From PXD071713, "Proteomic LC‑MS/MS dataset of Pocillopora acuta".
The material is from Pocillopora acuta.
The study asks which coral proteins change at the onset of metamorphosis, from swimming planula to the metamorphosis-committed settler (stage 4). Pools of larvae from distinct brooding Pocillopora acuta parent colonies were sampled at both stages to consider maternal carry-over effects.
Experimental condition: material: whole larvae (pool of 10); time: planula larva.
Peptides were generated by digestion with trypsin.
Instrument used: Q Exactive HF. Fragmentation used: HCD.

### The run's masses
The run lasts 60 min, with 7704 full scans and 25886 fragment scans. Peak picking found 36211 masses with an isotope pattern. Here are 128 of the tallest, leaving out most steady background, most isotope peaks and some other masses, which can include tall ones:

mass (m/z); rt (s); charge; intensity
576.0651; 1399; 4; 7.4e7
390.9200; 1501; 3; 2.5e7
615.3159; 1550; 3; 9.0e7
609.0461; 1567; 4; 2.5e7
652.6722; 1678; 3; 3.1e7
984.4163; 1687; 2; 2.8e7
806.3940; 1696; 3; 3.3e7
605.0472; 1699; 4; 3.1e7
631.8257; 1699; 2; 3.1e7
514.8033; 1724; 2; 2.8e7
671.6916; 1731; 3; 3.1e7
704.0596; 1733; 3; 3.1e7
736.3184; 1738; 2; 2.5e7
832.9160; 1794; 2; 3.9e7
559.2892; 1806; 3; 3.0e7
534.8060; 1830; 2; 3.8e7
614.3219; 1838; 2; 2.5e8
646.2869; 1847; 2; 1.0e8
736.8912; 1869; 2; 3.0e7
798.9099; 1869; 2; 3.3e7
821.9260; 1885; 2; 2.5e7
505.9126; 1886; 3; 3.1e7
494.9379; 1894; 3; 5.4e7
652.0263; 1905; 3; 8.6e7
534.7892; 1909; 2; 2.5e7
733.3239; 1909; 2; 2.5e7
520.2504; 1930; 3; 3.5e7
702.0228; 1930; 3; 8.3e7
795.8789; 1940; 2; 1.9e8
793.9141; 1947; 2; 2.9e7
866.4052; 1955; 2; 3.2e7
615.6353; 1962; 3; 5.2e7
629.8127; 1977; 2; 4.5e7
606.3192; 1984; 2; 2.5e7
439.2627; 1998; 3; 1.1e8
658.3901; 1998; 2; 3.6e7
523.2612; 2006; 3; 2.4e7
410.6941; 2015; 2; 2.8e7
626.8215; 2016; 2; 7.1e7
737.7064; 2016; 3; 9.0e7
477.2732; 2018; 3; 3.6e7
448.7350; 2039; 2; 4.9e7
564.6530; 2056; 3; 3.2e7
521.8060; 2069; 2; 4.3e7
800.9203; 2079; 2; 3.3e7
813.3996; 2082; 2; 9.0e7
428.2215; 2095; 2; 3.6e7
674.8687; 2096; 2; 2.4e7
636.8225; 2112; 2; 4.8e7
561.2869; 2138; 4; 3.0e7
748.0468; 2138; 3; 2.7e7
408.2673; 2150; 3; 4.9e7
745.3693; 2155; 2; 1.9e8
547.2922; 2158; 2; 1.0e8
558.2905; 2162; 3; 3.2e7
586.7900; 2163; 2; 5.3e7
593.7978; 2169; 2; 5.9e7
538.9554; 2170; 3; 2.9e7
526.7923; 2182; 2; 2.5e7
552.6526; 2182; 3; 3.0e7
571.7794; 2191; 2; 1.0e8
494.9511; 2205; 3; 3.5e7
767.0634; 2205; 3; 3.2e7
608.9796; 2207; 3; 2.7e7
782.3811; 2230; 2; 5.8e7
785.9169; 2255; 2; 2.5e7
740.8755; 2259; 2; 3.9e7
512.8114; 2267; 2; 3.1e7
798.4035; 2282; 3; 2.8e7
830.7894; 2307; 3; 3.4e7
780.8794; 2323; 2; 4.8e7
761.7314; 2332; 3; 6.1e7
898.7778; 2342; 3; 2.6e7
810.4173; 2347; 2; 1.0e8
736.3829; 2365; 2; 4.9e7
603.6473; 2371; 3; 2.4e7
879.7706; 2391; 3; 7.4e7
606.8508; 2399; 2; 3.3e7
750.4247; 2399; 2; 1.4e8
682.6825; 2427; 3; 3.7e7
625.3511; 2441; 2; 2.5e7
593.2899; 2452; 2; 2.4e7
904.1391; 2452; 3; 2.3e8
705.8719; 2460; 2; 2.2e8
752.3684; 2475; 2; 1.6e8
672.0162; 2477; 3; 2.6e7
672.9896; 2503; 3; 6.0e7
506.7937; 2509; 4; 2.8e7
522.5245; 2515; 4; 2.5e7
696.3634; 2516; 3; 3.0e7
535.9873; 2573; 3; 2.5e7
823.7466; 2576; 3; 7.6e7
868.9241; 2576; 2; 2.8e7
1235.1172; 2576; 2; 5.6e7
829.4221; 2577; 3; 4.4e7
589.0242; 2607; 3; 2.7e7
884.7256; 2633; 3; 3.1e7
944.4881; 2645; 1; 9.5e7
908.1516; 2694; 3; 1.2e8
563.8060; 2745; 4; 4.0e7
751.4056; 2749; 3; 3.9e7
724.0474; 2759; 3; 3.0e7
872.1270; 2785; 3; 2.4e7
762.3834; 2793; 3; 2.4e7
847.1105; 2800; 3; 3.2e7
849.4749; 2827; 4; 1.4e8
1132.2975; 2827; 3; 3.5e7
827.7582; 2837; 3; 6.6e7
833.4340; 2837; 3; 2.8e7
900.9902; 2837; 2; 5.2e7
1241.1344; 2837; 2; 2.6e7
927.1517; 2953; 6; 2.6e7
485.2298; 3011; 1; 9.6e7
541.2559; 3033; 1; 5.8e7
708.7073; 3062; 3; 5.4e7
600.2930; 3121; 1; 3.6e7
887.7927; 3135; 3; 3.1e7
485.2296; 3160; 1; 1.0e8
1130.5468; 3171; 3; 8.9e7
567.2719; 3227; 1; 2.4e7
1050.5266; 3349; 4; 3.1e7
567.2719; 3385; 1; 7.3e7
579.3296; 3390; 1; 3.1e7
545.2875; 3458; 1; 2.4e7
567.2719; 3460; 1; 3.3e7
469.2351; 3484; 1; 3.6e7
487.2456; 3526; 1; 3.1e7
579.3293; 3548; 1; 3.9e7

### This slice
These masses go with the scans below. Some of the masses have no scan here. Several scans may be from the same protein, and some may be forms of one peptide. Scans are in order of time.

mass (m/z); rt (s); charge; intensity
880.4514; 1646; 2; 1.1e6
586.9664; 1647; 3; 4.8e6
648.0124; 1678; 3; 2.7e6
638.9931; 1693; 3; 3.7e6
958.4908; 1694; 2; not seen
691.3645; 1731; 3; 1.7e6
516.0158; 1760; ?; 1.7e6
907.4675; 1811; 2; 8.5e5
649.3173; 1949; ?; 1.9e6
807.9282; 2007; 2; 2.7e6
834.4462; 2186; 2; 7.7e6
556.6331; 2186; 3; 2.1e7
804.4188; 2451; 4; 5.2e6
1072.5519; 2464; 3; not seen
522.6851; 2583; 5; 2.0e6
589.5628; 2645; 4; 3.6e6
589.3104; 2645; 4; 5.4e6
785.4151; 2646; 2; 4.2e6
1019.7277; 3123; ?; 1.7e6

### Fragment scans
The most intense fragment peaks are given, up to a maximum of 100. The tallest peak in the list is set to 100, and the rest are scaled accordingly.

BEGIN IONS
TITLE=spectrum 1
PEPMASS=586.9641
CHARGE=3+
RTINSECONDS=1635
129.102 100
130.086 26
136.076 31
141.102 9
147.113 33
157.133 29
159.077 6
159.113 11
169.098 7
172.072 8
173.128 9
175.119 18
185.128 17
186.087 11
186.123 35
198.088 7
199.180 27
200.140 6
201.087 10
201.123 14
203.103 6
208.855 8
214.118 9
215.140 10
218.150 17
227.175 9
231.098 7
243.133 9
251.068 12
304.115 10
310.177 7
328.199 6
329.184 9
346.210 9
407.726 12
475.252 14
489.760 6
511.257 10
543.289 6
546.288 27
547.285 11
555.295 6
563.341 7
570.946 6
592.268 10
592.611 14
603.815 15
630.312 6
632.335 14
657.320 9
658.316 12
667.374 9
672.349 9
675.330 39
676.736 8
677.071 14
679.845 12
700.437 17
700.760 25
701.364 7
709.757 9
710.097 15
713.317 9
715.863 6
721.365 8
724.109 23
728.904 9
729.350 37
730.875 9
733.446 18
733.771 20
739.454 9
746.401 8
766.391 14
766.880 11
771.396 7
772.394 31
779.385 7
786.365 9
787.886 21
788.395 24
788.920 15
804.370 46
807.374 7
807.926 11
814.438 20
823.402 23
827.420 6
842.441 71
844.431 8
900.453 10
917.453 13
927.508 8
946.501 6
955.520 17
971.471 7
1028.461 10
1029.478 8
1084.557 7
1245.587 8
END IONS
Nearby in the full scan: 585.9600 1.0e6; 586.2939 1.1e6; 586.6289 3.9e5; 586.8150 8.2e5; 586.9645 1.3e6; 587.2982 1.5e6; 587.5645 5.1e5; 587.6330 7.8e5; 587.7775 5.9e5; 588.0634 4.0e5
Peak labels:
* 129.102 = y1-H2O
* 842.441 = b8
* 804.370 = y7
* 675.330 = y6
* 729.350 = b7
* 147.113 = y1
* 157.133 = a2
* 546.288 = y5
* 130.086 = y1-NH3
* 788.395 = y14(2+) 13C
* 823.402 = y15(2+)
* 787.886 = y14(2+)
* 814.438 = a8
* 185.128 = b2
* 955.520 = b9
* 218.150 = y2
* 201.123 = y2-NH3
* 475.252 = y4
* 917.453 = y8
* 658.316 = b6
* 786.365 = y7-H2O
* 346.210 = y3
* 329.184 = y3-NH3
* 657.320 = y6-H2O
* 721.365 = y13-H2O(2+)
* 1084.557 = b10
* 328.199 = y3-H2O
* 200.140 = y2-H2O
Top hit: LADDRSALLEEAEQAK
Estimated probability: 90%
From: Myosin motor domain-containing protein (pdam_00005731, A0A3M6UZZ8, Pocillopora damicornis)

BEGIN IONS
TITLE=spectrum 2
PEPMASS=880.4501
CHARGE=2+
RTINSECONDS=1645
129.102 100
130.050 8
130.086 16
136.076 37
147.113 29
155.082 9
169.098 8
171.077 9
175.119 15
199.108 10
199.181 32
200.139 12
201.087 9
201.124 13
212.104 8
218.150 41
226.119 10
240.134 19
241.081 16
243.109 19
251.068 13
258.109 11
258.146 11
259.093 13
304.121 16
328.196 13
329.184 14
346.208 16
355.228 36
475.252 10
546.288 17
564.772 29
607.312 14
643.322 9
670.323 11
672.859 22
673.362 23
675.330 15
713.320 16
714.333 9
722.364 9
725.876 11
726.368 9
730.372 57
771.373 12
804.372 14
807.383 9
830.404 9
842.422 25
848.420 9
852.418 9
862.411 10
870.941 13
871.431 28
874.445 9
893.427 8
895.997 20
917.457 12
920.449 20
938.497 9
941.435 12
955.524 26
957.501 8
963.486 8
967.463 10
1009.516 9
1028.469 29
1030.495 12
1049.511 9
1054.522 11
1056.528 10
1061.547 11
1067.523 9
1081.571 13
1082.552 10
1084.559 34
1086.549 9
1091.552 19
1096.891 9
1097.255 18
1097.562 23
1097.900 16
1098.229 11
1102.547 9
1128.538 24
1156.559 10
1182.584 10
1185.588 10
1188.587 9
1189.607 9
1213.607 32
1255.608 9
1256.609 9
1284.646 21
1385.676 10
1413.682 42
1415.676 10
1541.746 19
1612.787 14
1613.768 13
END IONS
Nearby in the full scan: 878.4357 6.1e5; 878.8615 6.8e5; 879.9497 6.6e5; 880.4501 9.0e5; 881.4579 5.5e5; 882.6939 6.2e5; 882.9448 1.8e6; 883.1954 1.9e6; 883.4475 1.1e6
Peak labels:
* 129.102 = y1-H2O
* 730.372 = y13(2+)
* 1413.682 = b13
* 218.150 = y2
* 1084.559 = b10
* 1213.607 = b11
* 147.113 = y1
* 871.431 = precursor-NH3(2+)
* 955.524 = b9
* 673.362 = y12(2+) 13C
* 672.859 = y12(2+)
* 1284.646 = b12
* 1541.746 = b14
* 546.288 = y5
* 346.208 = y3
* 130.086 = y1-NH3
* 675.330 = y6
* 804.372 = y7
* 607.312 = b11(2+)
* 1612.787 = b15
* 329.184 = y3-NH3
* 201.124 = y2-NH3
* 328.196 = y3-H2O
* 870.941 = precursor-H2O(2+)
* 771.373 = b14(2+)
* 917.457 = y8
* 200.139 = y2-H2O
* 475.252 = y4
* 938.497 = b9-NH3
Top hit: LADDRSALLEEAEQAK isolated at M+1
Estimated probability: 99%
From: Myosin motor domain-containing protein (pdam_00005731, A0A3M6UZZ8, Pocillopora damicornis)

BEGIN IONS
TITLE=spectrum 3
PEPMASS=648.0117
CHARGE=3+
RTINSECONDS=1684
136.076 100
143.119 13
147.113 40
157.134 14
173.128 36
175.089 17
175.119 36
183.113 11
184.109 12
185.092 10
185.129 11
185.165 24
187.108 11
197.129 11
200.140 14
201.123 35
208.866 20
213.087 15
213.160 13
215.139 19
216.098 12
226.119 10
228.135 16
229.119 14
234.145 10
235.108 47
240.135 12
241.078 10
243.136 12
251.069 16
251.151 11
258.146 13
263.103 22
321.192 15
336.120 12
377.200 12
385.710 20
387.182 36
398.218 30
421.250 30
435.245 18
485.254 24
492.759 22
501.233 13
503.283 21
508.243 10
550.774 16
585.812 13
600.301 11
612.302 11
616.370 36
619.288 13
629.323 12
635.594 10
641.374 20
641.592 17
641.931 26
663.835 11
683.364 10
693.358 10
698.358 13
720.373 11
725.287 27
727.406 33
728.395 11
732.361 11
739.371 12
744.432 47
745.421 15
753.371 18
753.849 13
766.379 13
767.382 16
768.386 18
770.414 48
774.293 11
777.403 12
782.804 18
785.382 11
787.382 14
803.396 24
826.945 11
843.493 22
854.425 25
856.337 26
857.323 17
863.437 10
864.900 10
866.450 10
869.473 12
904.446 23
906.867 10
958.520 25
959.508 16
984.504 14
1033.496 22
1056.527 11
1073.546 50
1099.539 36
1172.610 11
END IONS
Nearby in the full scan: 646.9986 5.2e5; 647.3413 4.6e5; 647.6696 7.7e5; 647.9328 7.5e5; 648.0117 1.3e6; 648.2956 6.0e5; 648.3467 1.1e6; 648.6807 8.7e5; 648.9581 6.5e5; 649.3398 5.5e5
Peak labels:
* 1073.546 = y9
* 770.414 = b6
* 744.432 = y6
* 147.113 = y1
* 1099.539 = b9
* 616.370 = y5
* 727.406 = y6-NH3
* 958.520 = y8
* 492.759 = b8(2+)
* 843.493 = y7
* 503.283 = y4
* 641.374 = b5
* 385.710 = b6(2+)
* 768.386 = b13-H2O(2+)
* 435.245 = b7(2+)
* 321.192 = b5(2+)
* 984.504 = b8
* 258.146 = y2-H2O
* 243.136 = y4-H2O(2+)
* 869.473 = b7
* 377.200 = b6-NH3(2+)
* 777.403 = b13(2+)
* 1056.527 = y9-NH3
* 720.373 = b12(2+)
* 663.835 = b11(2+)
* 1172.610 = y10
Top hit: KRLQDEVDDVQLNLEK
Estimated probability: 99%
From: Myosin motor domain-containing protein (pdam_00005731, A0A3M6UZZ8, Pocillopora damicornis)

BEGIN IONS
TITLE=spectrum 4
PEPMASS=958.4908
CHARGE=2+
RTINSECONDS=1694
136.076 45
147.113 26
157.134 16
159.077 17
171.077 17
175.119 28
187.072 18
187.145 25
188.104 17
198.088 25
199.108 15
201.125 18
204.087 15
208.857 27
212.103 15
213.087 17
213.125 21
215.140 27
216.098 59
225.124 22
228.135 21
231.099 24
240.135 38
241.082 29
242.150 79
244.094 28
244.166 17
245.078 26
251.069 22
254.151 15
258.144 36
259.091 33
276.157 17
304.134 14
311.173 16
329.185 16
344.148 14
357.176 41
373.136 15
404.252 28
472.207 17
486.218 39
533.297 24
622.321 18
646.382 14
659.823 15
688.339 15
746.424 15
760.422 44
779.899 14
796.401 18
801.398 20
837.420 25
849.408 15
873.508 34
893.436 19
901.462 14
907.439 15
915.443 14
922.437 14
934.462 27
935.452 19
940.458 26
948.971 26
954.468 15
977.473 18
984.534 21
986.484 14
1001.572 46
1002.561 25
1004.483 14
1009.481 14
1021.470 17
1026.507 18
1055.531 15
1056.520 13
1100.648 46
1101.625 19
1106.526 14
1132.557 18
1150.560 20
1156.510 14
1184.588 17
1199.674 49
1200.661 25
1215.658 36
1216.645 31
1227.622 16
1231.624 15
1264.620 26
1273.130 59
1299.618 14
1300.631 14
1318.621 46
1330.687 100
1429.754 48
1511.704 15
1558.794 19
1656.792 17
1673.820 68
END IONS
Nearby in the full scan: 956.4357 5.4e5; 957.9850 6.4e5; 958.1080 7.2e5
Peak labels:
* 1330.687 = y11
* 242.150 = b2
* 1673.820 = y14
* 1429.754 = y12
* 1001.572 = y8
* 1100.648 = y9
* 760.422 = y6
* 357.176 = b3
* 486.218 = b4
* 1215.658 = y10
* 258.144 = y2-H2O
* 873.508 = y7
* 404.252 = y3
* 147.113 = y1
* 948.971 = precursor-H2O(2+)
* 837.420 = y14(2+)
* 533.297 = y4
* 225.124 = b2-NH3
* 984.534 = y8-NH3
* 1558.794 = y13
* 1656.792 = y14-NH3
* 276.157 = y2
* 472.207 = int. QDEV
* 329.185 = a3
* 1511.704 = b13
* 373.136 = int. QDE
* 646.382 = y5
* 901.462 = y15(2+)
* 344.148 = int. DEV
* 779.899 = y13(2+)
Top hit: LQDEVDDVQLNLEKEK isolated at M+1
Estimated probability: 99%
From: Myosin motor domain-containing protein (pdam_00005731, A0A3M6UZZ8, Pocillopora damicornis)

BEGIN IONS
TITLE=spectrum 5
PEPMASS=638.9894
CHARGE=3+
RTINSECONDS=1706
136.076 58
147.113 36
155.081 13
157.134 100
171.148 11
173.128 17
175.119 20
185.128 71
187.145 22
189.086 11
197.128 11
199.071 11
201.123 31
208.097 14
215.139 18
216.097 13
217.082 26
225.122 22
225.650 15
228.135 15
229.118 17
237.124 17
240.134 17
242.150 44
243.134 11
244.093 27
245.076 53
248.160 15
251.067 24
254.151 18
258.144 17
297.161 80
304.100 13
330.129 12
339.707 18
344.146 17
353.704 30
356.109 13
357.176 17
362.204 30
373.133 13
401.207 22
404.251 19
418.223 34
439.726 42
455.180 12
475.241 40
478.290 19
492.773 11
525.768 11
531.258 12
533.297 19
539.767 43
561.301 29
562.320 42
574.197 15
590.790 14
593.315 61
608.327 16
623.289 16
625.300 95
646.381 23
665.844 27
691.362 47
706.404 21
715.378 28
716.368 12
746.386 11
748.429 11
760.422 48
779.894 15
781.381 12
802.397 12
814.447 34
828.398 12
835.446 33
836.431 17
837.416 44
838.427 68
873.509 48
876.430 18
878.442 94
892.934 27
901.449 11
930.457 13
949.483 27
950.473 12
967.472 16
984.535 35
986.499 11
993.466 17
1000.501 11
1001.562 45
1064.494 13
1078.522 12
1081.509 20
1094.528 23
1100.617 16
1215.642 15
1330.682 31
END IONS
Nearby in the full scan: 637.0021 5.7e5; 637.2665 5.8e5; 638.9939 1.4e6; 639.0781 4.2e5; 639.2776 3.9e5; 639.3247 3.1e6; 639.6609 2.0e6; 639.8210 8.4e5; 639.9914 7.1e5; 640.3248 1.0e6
Peak labels:
* 760.422 = y6
* 873.509 = y7
* 1001.562 = y8
* 242.150 = b2
* 837.416 = y14(2+)
* 147.113 = y1
* 984.535 = y8-NH3
* 1330.682 = y11
* 715.378 = y12(2+)
* 892.934 = y15-NH3(2+)
* 665.844 = y11(2+)
* 646.381 = y5
* 225.122 = b2-NH3
* 533.297 = y4
* 404.251 = y3
* 876.430 = b15-NH3(2+)
* 258.144 = y2-H2O
* 357.176 = b3
* 344.146 = int. DEV
* 608.327 = y10(2+)
* 1100.617 = y9
* 1215.642 = y10
* 779.894 = y13(2+)
* 373.133 = int. QDE
* 828.398 = y14-H2O(2+)
* 330.129 = int. VDD
* 901.449 = y15(2+)
* 492.773 = y8-NH3(2+)
Top hit: LQDEVDDVQLNLEKEK
Estimated probability: 90%
From: Myosin motor domain-containing protein (pdam_00005731, A0A3M6UZZ8, Pocillopora damicornis)
Apparently also in the isolation window: ARIHDLENEFESINTK/3 at m/z 639.32, with y2 248.160, y3 362.204, b4 478.290, y5 562.320, b5 593.315, y6 691.362, b7 835.446, y7 838.427, b8 949.483, y8 967.472, b9 1078.522, y9 1081.509

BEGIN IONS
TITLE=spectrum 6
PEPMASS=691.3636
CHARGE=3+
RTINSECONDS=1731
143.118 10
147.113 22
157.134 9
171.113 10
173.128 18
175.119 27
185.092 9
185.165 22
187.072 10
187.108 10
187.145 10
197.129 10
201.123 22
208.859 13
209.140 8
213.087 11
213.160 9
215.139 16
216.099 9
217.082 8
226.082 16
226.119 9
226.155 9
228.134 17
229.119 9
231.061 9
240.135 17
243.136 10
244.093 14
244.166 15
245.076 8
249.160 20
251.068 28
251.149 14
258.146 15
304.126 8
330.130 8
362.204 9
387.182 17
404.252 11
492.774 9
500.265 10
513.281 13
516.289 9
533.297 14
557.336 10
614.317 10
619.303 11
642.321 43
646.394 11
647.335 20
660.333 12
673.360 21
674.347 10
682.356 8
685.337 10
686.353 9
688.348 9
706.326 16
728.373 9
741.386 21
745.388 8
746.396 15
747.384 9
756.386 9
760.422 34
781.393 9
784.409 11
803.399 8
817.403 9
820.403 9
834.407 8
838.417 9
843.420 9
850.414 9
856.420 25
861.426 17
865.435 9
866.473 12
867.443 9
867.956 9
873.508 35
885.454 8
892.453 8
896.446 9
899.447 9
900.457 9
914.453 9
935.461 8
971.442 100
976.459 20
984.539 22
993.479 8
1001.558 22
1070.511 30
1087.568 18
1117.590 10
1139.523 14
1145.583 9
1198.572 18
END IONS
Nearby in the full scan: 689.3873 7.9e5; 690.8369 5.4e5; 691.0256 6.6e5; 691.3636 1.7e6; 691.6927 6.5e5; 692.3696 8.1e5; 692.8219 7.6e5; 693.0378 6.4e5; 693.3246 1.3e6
Peak labels:
* 971.442 = b8
* 642.321 = b5
* 873.508 = y7
* 760.422 = y6
* 1070.511 = b9
* 856.420 = b7
* 147.113 = y1
* 984.539 = y8-NH3
* 1001.558 = y8
* 741.386 = b6
* 647.335 = b11-H2O(2+)
* 1198.572 = b10
* 258.146 = y2-H2O
* 533.297 = y4
* 513.281 = b4
* 404.252 = y3
* 492.774 = y8-NH3(2+)
* 838.417 = b7-H2O
* 834.407 = b14(2+)
* 330.130 = int. VDD
* 892.453 = y15-H2O(2+)
Top hit: RLQDEVDDVQLNLEKEK isolated at M+1
Estimated probability: 99%
From: Myosin motor domain-containing protein (pdam_00005731, A0A3M6UZZ8, Pocillopora damicornis)

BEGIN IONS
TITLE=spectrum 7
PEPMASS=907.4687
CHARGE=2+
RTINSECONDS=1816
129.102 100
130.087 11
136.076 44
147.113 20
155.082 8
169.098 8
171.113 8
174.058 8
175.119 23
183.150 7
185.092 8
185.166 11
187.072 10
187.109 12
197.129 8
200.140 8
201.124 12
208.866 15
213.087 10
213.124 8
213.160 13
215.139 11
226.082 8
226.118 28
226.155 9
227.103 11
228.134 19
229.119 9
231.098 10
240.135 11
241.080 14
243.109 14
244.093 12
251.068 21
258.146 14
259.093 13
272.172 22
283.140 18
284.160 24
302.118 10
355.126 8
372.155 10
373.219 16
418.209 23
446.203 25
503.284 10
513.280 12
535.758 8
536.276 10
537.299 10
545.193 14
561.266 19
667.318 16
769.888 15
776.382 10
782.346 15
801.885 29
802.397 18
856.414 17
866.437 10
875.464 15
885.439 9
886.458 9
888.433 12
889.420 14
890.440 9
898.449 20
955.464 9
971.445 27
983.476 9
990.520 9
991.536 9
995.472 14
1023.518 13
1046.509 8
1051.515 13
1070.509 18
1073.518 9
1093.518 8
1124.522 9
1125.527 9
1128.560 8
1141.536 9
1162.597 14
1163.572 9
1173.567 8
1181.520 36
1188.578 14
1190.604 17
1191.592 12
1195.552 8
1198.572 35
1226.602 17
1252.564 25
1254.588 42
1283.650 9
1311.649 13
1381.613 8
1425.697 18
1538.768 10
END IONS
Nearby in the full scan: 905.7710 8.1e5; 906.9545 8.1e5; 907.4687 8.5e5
Relative to scan 3, this peptide measures about 128.09 Da lighter. The peaks in common include scan 3's y1 and y4. Moved by the same mass: scan 3's b5 to 513.280 (b4 here), b8 to 856.414 (b7 here), b9 to 971.445 (b8 here).
Peak labels:
* 129.102 = y1-H2O
* 1181.520 = b10-NH3
* 1198.572 = b10
* 971.445 = b8
* 898.449 = precursor-H2O(2+)
* 147.113 = y1
* 1070.509 = b9
* 1425.697 = b12
* 856.414 = b7
* 769.888 = b13(2+)
* 258.146 = y2-H2O
* 1311.649 = b11
* 513.280 = b4
* 130.087 = y1-NH3
* 1538.768 = b13
* 503.284 = y4
* 1283.650 = y11-H2O
* 535.758 = b9(2+)
Top hit: RLQDEVDDVQLNLEK
Estimated probability: 99%
From: Myosin motor domain-containing protein (pdam_00005731, A0A3M6UZZ8, Pocillopora damicornis)

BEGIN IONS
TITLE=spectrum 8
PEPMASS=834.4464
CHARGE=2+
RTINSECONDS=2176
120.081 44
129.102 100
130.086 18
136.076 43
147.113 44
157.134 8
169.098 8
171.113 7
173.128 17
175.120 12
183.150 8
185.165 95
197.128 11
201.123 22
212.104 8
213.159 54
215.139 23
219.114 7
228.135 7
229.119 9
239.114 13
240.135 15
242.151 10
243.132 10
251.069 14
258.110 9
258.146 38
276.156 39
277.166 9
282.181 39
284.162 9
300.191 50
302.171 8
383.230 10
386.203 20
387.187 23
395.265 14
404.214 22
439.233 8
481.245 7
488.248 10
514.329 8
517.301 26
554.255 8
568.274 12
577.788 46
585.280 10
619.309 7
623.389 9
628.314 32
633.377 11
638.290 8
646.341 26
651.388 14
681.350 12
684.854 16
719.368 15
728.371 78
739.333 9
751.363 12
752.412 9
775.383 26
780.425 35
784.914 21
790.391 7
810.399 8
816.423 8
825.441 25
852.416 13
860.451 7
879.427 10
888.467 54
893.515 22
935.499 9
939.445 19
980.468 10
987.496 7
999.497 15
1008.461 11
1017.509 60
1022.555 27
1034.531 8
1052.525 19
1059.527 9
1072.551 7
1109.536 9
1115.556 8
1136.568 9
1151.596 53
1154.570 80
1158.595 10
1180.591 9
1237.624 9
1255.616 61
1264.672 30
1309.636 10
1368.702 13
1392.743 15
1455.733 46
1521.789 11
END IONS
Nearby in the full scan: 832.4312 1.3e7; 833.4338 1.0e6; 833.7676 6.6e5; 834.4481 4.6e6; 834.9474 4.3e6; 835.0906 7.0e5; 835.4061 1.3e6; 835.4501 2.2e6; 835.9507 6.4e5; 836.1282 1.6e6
Peak labels:
* 129.102 = y1-H2O
* 185.165 = a2
* 1154.570 = y9
* 728.371 = y12(2+)
* 1255.616 = y10
* 1017.509 = y8
* 888.467 = y7
* 213.159 = b2
* 1151.596 = b10
* 300.191 = b3
* 577.788 = y9(2+)
* 1455.733 = y12
* 147.113 = y1
* 282.181 = b3-H2O
* 276.156 = y2
* 258.146 = y2-H2O
* 780.425 = b7
* 628.314 = y10(2+)
* 1264.672 = b11
* 1022.555 = b9
* 775.383 = y6
* 646.341 = y5
* 517.301 = y4
* 825.441 = precursor-H2O(2+)
* 215.139 = int. LT
* 387.187 = y3-NH3
* 201.123 = int. IS
* 893.515 = b8
* 404.214 = y3
* 784.914 = y13(2+)
* 386.203 = y3-H2O
* 130.086 = y1-NH3
* 173.128 = int. IS-CO
* 684.854 = y11(2+)
* 1392.743 = b12
* 999.497 = y8-H2O
* 719.368 = y12-H2O(2+)
* 395.265 = b4-H2O
* 651.388 = b6
* 1368.702 = y11
* 239.114 = int. TH
* 633.377 = b6-H2O
* 1521.789 = b13
* 197.128 = int. LT-H2O
* 243.132 = int. EL
* 242.151 = int. LQ
* 623.389 = a6
* 284.162 = int. SLT-H2O
* 1136.568 = y9-H2O
* 258.110 = int. QE
* 302.171 = int. SLT
* 514.329 = b5
* 439.233 = int. SLTH
* 619.309 = y10-H2O(2+)
* 481.245 = int. LTHE
Top hit: VISLTHELEELQEK
Estimated probability: 99%
From: Myosin motor domain-containing protein (pdam_00005731, A0A3M6UZZ8, Pocillopora damicornis)

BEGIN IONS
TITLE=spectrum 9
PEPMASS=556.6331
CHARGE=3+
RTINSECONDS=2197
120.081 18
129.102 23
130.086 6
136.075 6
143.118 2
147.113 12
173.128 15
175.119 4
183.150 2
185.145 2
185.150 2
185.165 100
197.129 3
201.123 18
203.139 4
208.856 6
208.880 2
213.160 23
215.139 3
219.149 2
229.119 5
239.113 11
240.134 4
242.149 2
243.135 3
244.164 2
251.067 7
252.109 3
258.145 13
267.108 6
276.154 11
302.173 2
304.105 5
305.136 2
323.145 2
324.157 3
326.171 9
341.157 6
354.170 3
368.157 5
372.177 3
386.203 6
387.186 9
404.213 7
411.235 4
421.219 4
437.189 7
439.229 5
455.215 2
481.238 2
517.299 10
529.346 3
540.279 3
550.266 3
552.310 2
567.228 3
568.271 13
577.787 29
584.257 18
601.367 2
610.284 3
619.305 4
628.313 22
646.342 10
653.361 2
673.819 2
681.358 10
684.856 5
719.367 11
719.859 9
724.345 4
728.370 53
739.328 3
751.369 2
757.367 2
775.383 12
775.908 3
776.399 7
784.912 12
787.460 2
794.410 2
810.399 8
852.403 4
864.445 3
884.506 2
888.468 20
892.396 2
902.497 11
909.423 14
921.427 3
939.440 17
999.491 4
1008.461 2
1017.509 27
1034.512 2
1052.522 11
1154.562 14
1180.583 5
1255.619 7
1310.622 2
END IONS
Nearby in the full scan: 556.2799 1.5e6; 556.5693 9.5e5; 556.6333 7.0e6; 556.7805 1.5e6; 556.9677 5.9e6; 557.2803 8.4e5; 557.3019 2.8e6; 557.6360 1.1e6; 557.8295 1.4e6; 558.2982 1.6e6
The same neutral mass as scan 8, at another charge and at about the same time. Recurring here: that scan's y8, y9, y9(2+), y10, y10(2+), y11(2+), y12(2+) and y13(2+).
Peak labels:
* 185.165 = a2
* 728.370 = y12(2+)
* 577.787 = y9(2+)
* 1017.509 = y8
* 213.160 = b2
* 129.102 = y1-H2O
* 628.313 = y10(2+)
* 888.468 = y7
* 201.123 = int. IS
* 173.128 = int. IS-CO
* 1154.562 = y9
* 258.145 = y2-H2O
* 784.912 = y13(2+)
* 147.113 = y1
* 775.383 = y6
* 239.113 = int. TH
* 276.154 = y2
* 719.367 = y12-H2O(2+)
* 517.299 = y4
* 646.342 = y5
* 719.859 = y12-NH3(2+)
* 387.186 = y3-NH3
* 776.399 = y13-NH3(2+)
* 1255.619 = y10
* 404.213 = y3
* 386.203 = y3-H2O
* 130.086 = y1-NH3
* 267.108 = int. HE
* 684.856 = y11(2+)
* 439.229 = int. SLTH
* 368.157 = int. THE
* 999.491 = y8-H2O
* 619.305 = y10-H2O(2+)
* 243.135 = int. EL
* 215.139 = int. LT
* 775.908 = y13-H2O(2+)
* 372.177 = int. ELE
* 197.129 = int. LT-H2O
* 757.367 = y6-H2O
* 242.149 = int. LQ
* 302.173 = int. SLT
* 481.238 = int. LTHE
Top hit: VISLTHELEELQEK
Estimated probability: 99%
From: Myosin motor domain-containing protein (pdam_00005731, A0A3M6UZZ8, Pocillopora damicornis)

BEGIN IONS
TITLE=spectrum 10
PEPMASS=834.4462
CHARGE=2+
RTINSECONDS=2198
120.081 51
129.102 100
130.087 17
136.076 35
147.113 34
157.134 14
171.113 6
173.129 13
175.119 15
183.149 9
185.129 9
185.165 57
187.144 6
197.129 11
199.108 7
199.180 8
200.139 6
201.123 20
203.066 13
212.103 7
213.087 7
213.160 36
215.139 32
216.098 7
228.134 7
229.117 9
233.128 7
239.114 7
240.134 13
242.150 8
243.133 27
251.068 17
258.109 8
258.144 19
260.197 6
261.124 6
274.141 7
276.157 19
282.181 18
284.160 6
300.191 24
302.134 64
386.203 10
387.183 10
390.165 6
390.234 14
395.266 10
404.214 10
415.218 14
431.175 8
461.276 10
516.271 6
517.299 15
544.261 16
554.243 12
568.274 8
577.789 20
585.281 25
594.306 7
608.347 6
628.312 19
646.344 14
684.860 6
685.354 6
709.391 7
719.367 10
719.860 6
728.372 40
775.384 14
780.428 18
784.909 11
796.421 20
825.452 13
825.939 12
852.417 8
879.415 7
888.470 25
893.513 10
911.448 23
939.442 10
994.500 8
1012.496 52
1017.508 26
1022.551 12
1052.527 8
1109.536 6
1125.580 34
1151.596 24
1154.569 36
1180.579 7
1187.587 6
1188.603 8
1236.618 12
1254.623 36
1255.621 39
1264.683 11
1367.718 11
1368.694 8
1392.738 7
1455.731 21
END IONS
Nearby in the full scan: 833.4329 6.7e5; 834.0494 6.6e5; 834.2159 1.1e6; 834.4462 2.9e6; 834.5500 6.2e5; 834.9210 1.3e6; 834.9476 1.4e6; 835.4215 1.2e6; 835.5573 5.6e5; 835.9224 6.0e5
Same neutral mass as scan 9, at another charge and at about the same time. Shared peaks include scan 9's y8, y9, y9(2+), y10, y10(2+), y11(2+), y12(2+) and y13(2+).
Peak labels:
* 129.102 = y1-H2O
* 185.165 = a2
* 728.372 = y12(2+)
* 1255.621 = y10
* 213.160 = b2
* 1154.569 = y9
* 147.113 = y1
* 215.139 = int. LT
* 243.133 = int. EL
* 1017.508 = y8
* 888.470 = y7
* 300.191 = b3
* 1151.596 = b10
* 1455.731 = y12
* 577.789 = y9(2+)
* 201.123 = int. IS
* 628.312 = y10(2+)
* 276.157 = y2
* 258.144 = y2-H2O
* 282.181 = b3-H2O
* 780.428 = b7
* 130.087 = y1-NH3
* 517.299 = y4
* 775.384 = y6
* 646.344 = y5
* 825.452 = precursor-H2O(2+)
* 173.129 = int. IS-CO
* 1022.551 = b9
* 825.939 = precursor-NH3(2+)
* 1264.683 = b11
* 784.909 = y13(2+)
* 197.129 = int. LT-H2O
* 893.513 = b8
* 404.214 = y3
* 387.183 = y3-NH3
* 719.367 = y12-H2O(2+)
* 386.203 = y3-H2O
* 395.266 = b4-H2O
* 242.150 = int. LQ
* 258.109 = int. QE
* 1368.694 = y11
* 1392.738 = b12
* 239.114 = int. TH
* 719.860 = y12-NH3(2+)
* 187.144 = int. LT-CO
* 684.860 = y11(2+)
Top hit: VISLTHELEELQEK
Estimated probability: 99%
From: Myosin motor domain-containing protein (pdam_00005731, A0A3M6UZZ8, Pocillopora damicornis)

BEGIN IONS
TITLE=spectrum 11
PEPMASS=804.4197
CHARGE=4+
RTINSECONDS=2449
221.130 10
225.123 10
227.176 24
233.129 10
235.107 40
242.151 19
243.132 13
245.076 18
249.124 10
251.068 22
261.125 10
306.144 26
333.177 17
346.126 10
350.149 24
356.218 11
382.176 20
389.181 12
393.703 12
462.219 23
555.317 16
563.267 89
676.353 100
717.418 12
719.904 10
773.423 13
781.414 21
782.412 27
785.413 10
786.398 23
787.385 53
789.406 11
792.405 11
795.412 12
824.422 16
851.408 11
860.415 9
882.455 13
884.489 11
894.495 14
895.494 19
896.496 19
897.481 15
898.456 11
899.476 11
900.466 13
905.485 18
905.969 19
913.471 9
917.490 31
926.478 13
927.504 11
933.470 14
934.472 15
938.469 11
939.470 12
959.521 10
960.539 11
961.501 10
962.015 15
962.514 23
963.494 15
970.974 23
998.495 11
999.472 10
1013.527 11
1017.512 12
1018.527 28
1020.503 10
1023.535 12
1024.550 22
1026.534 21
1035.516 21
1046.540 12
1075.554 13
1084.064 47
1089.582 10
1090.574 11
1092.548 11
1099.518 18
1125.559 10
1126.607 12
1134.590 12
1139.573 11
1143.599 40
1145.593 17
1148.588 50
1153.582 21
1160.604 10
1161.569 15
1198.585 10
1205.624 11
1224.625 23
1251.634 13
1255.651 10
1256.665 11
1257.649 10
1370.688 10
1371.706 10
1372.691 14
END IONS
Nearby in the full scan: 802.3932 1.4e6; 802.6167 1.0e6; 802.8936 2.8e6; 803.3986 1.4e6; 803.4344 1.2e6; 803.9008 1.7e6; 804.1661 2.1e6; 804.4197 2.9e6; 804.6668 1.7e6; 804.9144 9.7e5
Peak labels:
* 676.353 = y6
* 563.267 = y5
* 787.385 = y7-NH3
* 1148.588 = b19(2+)
* 1084.064 = b18(2+)
* 917.490 = y8
* 227.176 = b2
* 962.514 = b16(2+) 13C
* 786.398 = y7-H2O
* 462.219 = y4
* 1026.534 = b17(2+)
* 905.485 = b15(2+)
* 333.177 = y3
* 555.317 = b5
* 1161.569 = y10
* 962.015 = b16(2+)
* 900.466 = y8-NH3
* 1075.554 = b18-NH3(2+)
* 926.478 = b8
* 393.703 = y7-H2O(2+)
* 1046.540 = y9
* 1139.573 = b19-H2O(2+)
* 356.218 = b3
* 899.476 = y8-H2O
* 719.904 = b12(2+)
* 346.126 = int. TED
Top hit: LLEAQLEEKKQQIEELEDELQITEDAK isolated at M+2
Estimated probability: 99%
From: Myosin motor domain-containing protein (pdam_00005731, A0A3M6UZZ8, Pocillopora damicornis)

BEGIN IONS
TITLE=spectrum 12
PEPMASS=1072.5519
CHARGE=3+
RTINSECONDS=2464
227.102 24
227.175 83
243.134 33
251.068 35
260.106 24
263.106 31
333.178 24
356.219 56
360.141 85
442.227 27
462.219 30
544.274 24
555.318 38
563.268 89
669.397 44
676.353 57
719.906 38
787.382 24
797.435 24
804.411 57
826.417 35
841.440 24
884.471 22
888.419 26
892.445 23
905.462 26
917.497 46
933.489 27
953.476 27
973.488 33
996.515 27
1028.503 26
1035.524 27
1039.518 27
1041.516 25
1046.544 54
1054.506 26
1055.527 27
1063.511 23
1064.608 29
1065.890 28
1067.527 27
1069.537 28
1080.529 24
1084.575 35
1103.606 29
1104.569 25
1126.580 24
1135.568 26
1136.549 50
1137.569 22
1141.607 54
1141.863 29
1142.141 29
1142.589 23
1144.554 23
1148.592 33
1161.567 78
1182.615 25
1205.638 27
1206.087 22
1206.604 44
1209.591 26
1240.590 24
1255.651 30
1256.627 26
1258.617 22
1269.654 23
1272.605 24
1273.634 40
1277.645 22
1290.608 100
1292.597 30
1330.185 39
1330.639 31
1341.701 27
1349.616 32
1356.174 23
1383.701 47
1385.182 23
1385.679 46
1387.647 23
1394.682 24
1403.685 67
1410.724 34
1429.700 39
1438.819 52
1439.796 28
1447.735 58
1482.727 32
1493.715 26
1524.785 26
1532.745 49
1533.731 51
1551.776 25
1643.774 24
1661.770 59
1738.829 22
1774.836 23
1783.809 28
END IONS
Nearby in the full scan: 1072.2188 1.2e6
Peak labels:
* 1290.608 = y11
* 563.268 = y5
* 227.175 = b2
* 1161.567 = y10
* 1403.685 = y12
* 1661.770 = y14
* 676.353 = y6
* 804.411 = y7
* 356.219 = b3
* 1046.544 = y9
* 1532.745 = y13
* 917.497 = y8
* 1385.679 = y12-H2O
* 1273.634 = y21(2+)
* 1330.185 = y22(2+)
* 1429.700 = y24(2+)
* 555.318 = b5
* 243.134 = int. LE
* 462.219 = y4
* 1065.890 = precursor-H2O(3+)
* 1439.796 = b12
* 953.476 = y24(3+)
* 1205.638 = b20(2+)
* 442.227 = int. LEAQ
* 1135.568 = y19-H2O(2+)
* 333.178 = y3
* 1643.774 = y14-H2O
* 1272.605 = y11-H2O
* 787.382 = y7-NH3
* 841.440 = b14(2+)
* 797.435 = b7
* 1080.529 = y18(2+)
* 1269.654 = b21(2+)
* 1385.182 = y23-H2O(2+)
* 1774.836 = y15
* 1144.554 = y10-NH3
Top hit: LLEAQLEEKKQ(deam)QIEELEDELQITEDAK isolated at M+2
Estimated probability: 50%
Could also be: LLEAQLEEKKQQ(deam)IEELEDELQITEDAK isolated at M+2, probability 35%; anything else, probability 15%
From: Myosin motor domain-containing protein (pdam_00005731, A0A3M6UZZ8, Pocillopora damicornis)

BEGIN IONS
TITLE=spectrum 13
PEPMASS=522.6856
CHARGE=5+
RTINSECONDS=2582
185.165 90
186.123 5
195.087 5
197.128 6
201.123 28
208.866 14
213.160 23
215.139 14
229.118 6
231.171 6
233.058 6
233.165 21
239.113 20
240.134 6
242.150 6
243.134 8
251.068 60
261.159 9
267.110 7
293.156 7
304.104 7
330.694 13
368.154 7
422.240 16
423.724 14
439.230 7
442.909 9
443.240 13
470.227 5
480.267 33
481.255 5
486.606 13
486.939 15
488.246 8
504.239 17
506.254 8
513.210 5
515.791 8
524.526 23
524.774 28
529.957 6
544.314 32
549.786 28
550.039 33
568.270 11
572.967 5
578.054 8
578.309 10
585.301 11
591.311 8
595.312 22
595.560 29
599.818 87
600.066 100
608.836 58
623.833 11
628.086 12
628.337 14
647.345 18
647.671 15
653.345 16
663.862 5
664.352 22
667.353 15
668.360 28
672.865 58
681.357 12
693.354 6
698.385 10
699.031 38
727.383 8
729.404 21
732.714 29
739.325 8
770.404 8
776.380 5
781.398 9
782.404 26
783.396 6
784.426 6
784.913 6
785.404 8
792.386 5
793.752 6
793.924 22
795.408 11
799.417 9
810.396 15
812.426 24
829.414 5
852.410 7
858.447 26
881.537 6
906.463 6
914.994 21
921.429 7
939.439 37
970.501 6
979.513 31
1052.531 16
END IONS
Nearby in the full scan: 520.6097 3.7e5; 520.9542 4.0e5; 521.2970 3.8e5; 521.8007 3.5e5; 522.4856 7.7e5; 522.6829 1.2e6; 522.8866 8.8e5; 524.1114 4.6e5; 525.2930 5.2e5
Peak labels:
* 185.165 = a2
* 608.836 = y10(2+)
* 672.865 = y11(2+)
* 699.031 = y17(3+)
* 480.267 = y8(2+)
* 544.314 = y9(2+)
* 979.513 = y16(2+)
* 732.714 = y18(3+)
* 858.447 = y14(2+)
* 213.160 = b2
* 793.924 = y13(2+)
* 664.352 = y11-NH3(2+)
* 914.994 = y15(2+)
* 729.404 = y12(2+)
* 653.345 = y16(3+)
* 486.939 = y12(3+) 13C
* 423.724 = y7(2+)
* 330.694 = y5(2+)
* 486.606 = y12(3+)
* 623.833 = b11-H2O(2+)
* 799.417 = y20(3+)
* 770.404 = y19(3+)
* 439.230 = int. SLTH
* 368.154 = int. THE
* 970.501 = y16-H2O(2+)
* 829.414 = y7-NH3
* 663.862 = y11-H2O(2+)
Top hit: VISLTHELEELQEKLGETERVR isolated at M+1
Estimated probability: 99%
From: Myosin motor domain-containing protein (pdam_00005731, A0A3M6UZZ8, Pocillopora damicornis)

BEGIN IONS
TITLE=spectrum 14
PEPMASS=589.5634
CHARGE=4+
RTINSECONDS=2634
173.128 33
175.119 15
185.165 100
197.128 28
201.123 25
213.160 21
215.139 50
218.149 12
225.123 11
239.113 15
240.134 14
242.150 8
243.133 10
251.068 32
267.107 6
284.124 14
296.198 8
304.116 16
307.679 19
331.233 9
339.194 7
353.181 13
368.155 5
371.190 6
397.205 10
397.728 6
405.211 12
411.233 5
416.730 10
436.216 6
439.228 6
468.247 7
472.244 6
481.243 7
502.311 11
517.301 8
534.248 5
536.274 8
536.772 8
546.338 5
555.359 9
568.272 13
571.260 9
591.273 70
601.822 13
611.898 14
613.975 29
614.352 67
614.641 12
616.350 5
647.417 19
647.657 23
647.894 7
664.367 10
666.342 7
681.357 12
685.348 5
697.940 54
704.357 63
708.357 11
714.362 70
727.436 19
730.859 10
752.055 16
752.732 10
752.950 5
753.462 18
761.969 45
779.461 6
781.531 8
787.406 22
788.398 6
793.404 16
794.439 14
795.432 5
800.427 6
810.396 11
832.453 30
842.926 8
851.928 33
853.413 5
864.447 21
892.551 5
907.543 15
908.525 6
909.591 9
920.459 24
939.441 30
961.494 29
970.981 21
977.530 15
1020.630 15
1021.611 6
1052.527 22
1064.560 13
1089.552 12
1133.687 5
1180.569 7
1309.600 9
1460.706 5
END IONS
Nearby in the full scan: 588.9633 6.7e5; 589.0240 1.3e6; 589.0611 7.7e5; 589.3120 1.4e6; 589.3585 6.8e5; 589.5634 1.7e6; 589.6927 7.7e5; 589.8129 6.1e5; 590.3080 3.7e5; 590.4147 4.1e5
Peak labels:
* 185.165 = a2
* 714.362 = y18(3+)
* 591.273 = y5
* 704.357 = y6
* 215.139 = int. LT
* 173.128 = int. IS-CO
* 851.928 = y14(2+)
* 832.453 = y7
* 961.494 = y8
* 613.975 = y15(3+)
* 197.128 = int. LT-H2O
* 201.123 = int. IS
* 920.459 = y15(2+)
* 647.657 = y16(3+)
* 787.406 = y13(2+)
* 970.981 = y16(2+)
* 213.160 = b2
* 752.055 = y19(3+)
* 175.119 = y1
* 239.113 = int. TH
* 601.822 = y10(2+)
* 353.181 = int. ELQ-H2O
* 1089.552 = y9
* 405.211 = y3
* 225.123 = int. EL-H2O
* 730.859 = y12(2+)
* 243.133 = int. EL
* 416.730 = y7(2+)
* 536.772 = y9-NH3(2+)
* 242.150 = int. LQ
* 536.274 = y9-H2O(2+)
* 842.926 = y14-H2O(2+)
* 666.342 = y11(2+)
* 481.243 = int. LTHE
* 267.107 = int. HE
* 371.190 = int. ELQ
* 472.244 = y8-H2O(2+)
* 439.228 = int. SLTH
* 1460.706 = y12
* 368.155 = int. THE
* 685.348 = y17(3+)
* 534.248 = y4
Top hit: VISLTHELEELQEKLGETER isolated at M+2
Estimated probability: 99%
From: Myosin motor domain-containing protein (pdam_00005731, A0A3M6UZZ8, Pocillopora damicornis)

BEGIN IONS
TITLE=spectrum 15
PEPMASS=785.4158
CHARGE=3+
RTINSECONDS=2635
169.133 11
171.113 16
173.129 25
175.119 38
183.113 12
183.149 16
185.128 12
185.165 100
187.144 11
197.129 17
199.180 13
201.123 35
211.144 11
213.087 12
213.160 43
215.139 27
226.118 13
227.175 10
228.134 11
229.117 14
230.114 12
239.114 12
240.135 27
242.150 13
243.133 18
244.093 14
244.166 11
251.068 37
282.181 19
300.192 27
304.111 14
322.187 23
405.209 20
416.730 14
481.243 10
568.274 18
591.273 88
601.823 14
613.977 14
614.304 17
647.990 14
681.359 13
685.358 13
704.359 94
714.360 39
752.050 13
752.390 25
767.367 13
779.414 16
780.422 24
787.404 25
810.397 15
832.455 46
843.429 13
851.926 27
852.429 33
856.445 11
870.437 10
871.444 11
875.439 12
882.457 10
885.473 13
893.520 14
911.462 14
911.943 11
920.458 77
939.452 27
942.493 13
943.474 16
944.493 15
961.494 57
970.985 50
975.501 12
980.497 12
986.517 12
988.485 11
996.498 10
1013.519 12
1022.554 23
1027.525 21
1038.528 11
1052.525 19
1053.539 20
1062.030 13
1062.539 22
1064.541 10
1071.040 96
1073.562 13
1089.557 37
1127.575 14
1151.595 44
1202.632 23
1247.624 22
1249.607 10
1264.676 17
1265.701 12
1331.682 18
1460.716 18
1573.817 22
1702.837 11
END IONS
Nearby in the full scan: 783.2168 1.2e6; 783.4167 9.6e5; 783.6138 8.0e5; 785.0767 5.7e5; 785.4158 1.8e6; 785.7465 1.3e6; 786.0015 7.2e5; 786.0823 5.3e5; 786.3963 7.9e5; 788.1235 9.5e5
Peak labels:
* 185.165 = a2
* 1071.040 = y18(2+)
* 704.359 = y6
* 591.273 = y5
* 920.458 = y15(2+)
* 961.494 = y8
* 970.985 = y16(2+)
* 832.455 = y7
* 1151.595 = b10
* 213.160 = b2
* 714.360 = y18(3+)
* 175.119 = y1
* 1089.557 = y9
* 201.123 = int. IS
* 852.429 = y14(2+) 13C
* 300.192 = b3
* 215.139 = int. LT
* 851.926 = y14(2+)
* 752.390 = b13-H2O(2+)
* 173.129 = int. IS-CO
* 787.404 = y13(2+)
* 780.422 = b7
* 1022.554 = b9
* 1202.632 = y10
* 1573.817 = y13
* 1062.539 = y18-NH3(2+)
* 1027.525 = y17(2+)
* 405.209 = y3
* 282.181 = b3-H2O
* 243.133 = int. EL
* 1331.682 = y11
* 1460.716 = y12
* 1264.676 = b11
* 197.129 = int. LT-H2O
* 779.414 = precursor-NH3(3+)
* 171.113 = int. LG
* 943.474 = y8-H2O
* 601.823 = y10(2+)
* 1127.575 = y19(2+)
* 416.730 = y7(2+)
* 911.462 = y15-H2O(2+)
* 893.520 = b8
* 242.150 = int. LQ
* 1062.030 = y18-H2O(2+)
* 239.114 = int. TH
* 183.113 = int. IS-H2O
* 911.943 = y15-NH3(2+)
* 187.144 = int. LT-CO
* 1702.837 = y14
* 481.243 = y8(2+)
Top hit: VISLTHELEELQEKLGETER isolated at M+1
Estimated probability: 99%
From: Myosin motor domain-containing protein (pdam_00005731, A0A3M6UZZ8, Pocillopora damicornis)

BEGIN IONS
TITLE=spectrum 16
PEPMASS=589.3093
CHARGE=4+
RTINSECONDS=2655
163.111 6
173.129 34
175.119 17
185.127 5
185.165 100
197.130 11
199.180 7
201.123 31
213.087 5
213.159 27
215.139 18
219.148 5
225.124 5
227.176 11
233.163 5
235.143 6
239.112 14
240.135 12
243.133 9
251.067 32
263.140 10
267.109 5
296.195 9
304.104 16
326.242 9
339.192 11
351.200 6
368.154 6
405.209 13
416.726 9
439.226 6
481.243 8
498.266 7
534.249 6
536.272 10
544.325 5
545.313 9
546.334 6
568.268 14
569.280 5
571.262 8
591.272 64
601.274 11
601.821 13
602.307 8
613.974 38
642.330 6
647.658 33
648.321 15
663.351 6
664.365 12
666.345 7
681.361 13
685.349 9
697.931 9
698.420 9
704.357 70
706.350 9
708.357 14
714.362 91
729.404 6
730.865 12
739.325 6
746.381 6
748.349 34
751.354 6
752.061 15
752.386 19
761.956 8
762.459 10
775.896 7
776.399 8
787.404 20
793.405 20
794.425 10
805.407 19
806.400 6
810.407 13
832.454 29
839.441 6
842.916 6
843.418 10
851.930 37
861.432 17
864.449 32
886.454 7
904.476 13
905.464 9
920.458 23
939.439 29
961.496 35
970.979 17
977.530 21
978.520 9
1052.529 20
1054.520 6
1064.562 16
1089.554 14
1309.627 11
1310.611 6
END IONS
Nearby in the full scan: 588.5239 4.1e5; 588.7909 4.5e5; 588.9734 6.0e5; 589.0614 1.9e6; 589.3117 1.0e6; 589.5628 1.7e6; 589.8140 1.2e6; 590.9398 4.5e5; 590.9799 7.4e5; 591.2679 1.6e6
Peak labels:
* 185.165 = a2
* 714.362 = y18(3+)
* 704.357 = y6
* 591.272 = y5
* 613.974 = y15(3+)
* 851.930 = y14(2+)
* 961.496 = y8
* 173.129 = int. IS-CO
* 647.658 = y16(3+)
* 201.123 = int. IS
* 832.454 = y7
* 213.159 = b2
* 920.458 = y15(2+)
* 787.404 = y13(2+)
* 752.386 = b13-H2O(2+)
* 215.139 = int. LT
* 175.119 = y1
* 970.979 = y16(2+)
* 752.061 = y19(3+)
* 1089.554 = y9
* 239.112 = int. TH
* 601.821 = y10(2+)
* 405.209 = y3
* 730.865 = y12(2+)
* 197.130 = int. LT-H2O
* 843.418 = y14-NH3(2+)
* 536.272 = y9-H2O(2+)
* 685.349 = y17(3+)
* 416.726 = y7(2+)
* 243.133 = int. EL
* 481.243 = int. LTHE
* 666.345 = y11(2+)
* 439.226 = int. SLTH
* 368.154 = int. THE
* 534.249 = y4
* 842.916 = y14-H2O(2+)
* 225.124 = int. EL-H2O
* 267.109 = int. HE
Top hit: VISLTHELEELQEKLGETER isolated at M+1
Estimated probability: 99%
From: Myosin motor domain-containing protein (pdam_00005731, A0A3M6UZZ8, Pocillopora damicornis)

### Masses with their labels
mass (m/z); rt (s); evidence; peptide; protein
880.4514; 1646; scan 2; LADDRSALLEEAEQAK isolated at M+1; Myosin motor domain-containing protein (A0A3M6UZZ8)
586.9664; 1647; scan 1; LADDRSALLEEAEQAK; Myosin motor domain-containing protein (A0A3M6UZZ8)
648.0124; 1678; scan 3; KRLQDEVDDVQLNLEK; Myosin motor domain-containing protein (A0A3M6UZZ8)
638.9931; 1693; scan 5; LQDEVDDVQLNLEKEK; Myosin motor domain-containing protein (A0A3M6UZZ8)
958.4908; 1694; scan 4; LQDEVDDVQLNLEKEK isolated at M+1; Myosin motor domain-containing protein (A0A3M6UZZ8)
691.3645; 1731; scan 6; RLQDEVDDVQLNLEKEK isolated at M+1; Myosin motor domain-containing protein (A0A3M6UZZ8)
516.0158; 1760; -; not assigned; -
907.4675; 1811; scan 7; RLQDEVDDVQLNLEK; Myosin motor domain-containing protein (A0A3M6UZZ8)
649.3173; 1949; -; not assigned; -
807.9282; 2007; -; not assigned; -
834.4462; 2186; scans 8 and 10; VISLTHELEELQEK; Myosin motor domain-containing protein (A0A3M6UZZ8)
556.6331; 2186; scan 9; VISLTHELEELQEK; Myosin motor domain-containing protein (A0A3M6UZZ8)
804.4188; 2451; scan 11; LLEAQLEEKKQQIEELEDELQITEDAK isolated at M+2; Myosin motor domain-containing protein (A0A3M6UZZ8)
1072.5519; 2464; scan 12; LLEAQLEEKKQ(deam)QIEELEDELQITEDAK isolated at M+2 (uncertain); Myosin motor domain-containing protein (A0A3M6UZZ8)
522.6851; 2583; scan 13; VISLTHELEELQEKLGETERVR isolated at M+1; Myosin motor domain-containing protein (A0A3M6UZZ8)
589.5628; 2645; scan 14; VISLTHELEELQEKLGETER isolated at M+2; Myosin motor domain-containing protein (A0A3M6UZZ8)
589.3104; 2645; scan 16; VISLTHELEELQEKLGETER isolated at M+1; Myosin motor domain-containing protein (A0A3M6UZZ8)
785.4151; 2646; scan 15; VISLTHELEELQEKLGETER isolated at M+1; Myosin motor domain-containing protein (A0A3M6UZZ8)
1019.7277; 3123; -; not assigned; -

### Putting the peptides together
- Scans 1, 2, 3, 4, 5, 6, 7, 8, 9, 10, 11, 12, 13, 14, 15 and 16: 9 peptides of Myosin motor domain-containing protein (pdam_00005731, A0A3M6UZZ8, Pocillopora damicornis). These scans cover residues 1383-1398, 1427-1444, 1489-1510 and 1540-1566 of its 1976 residues.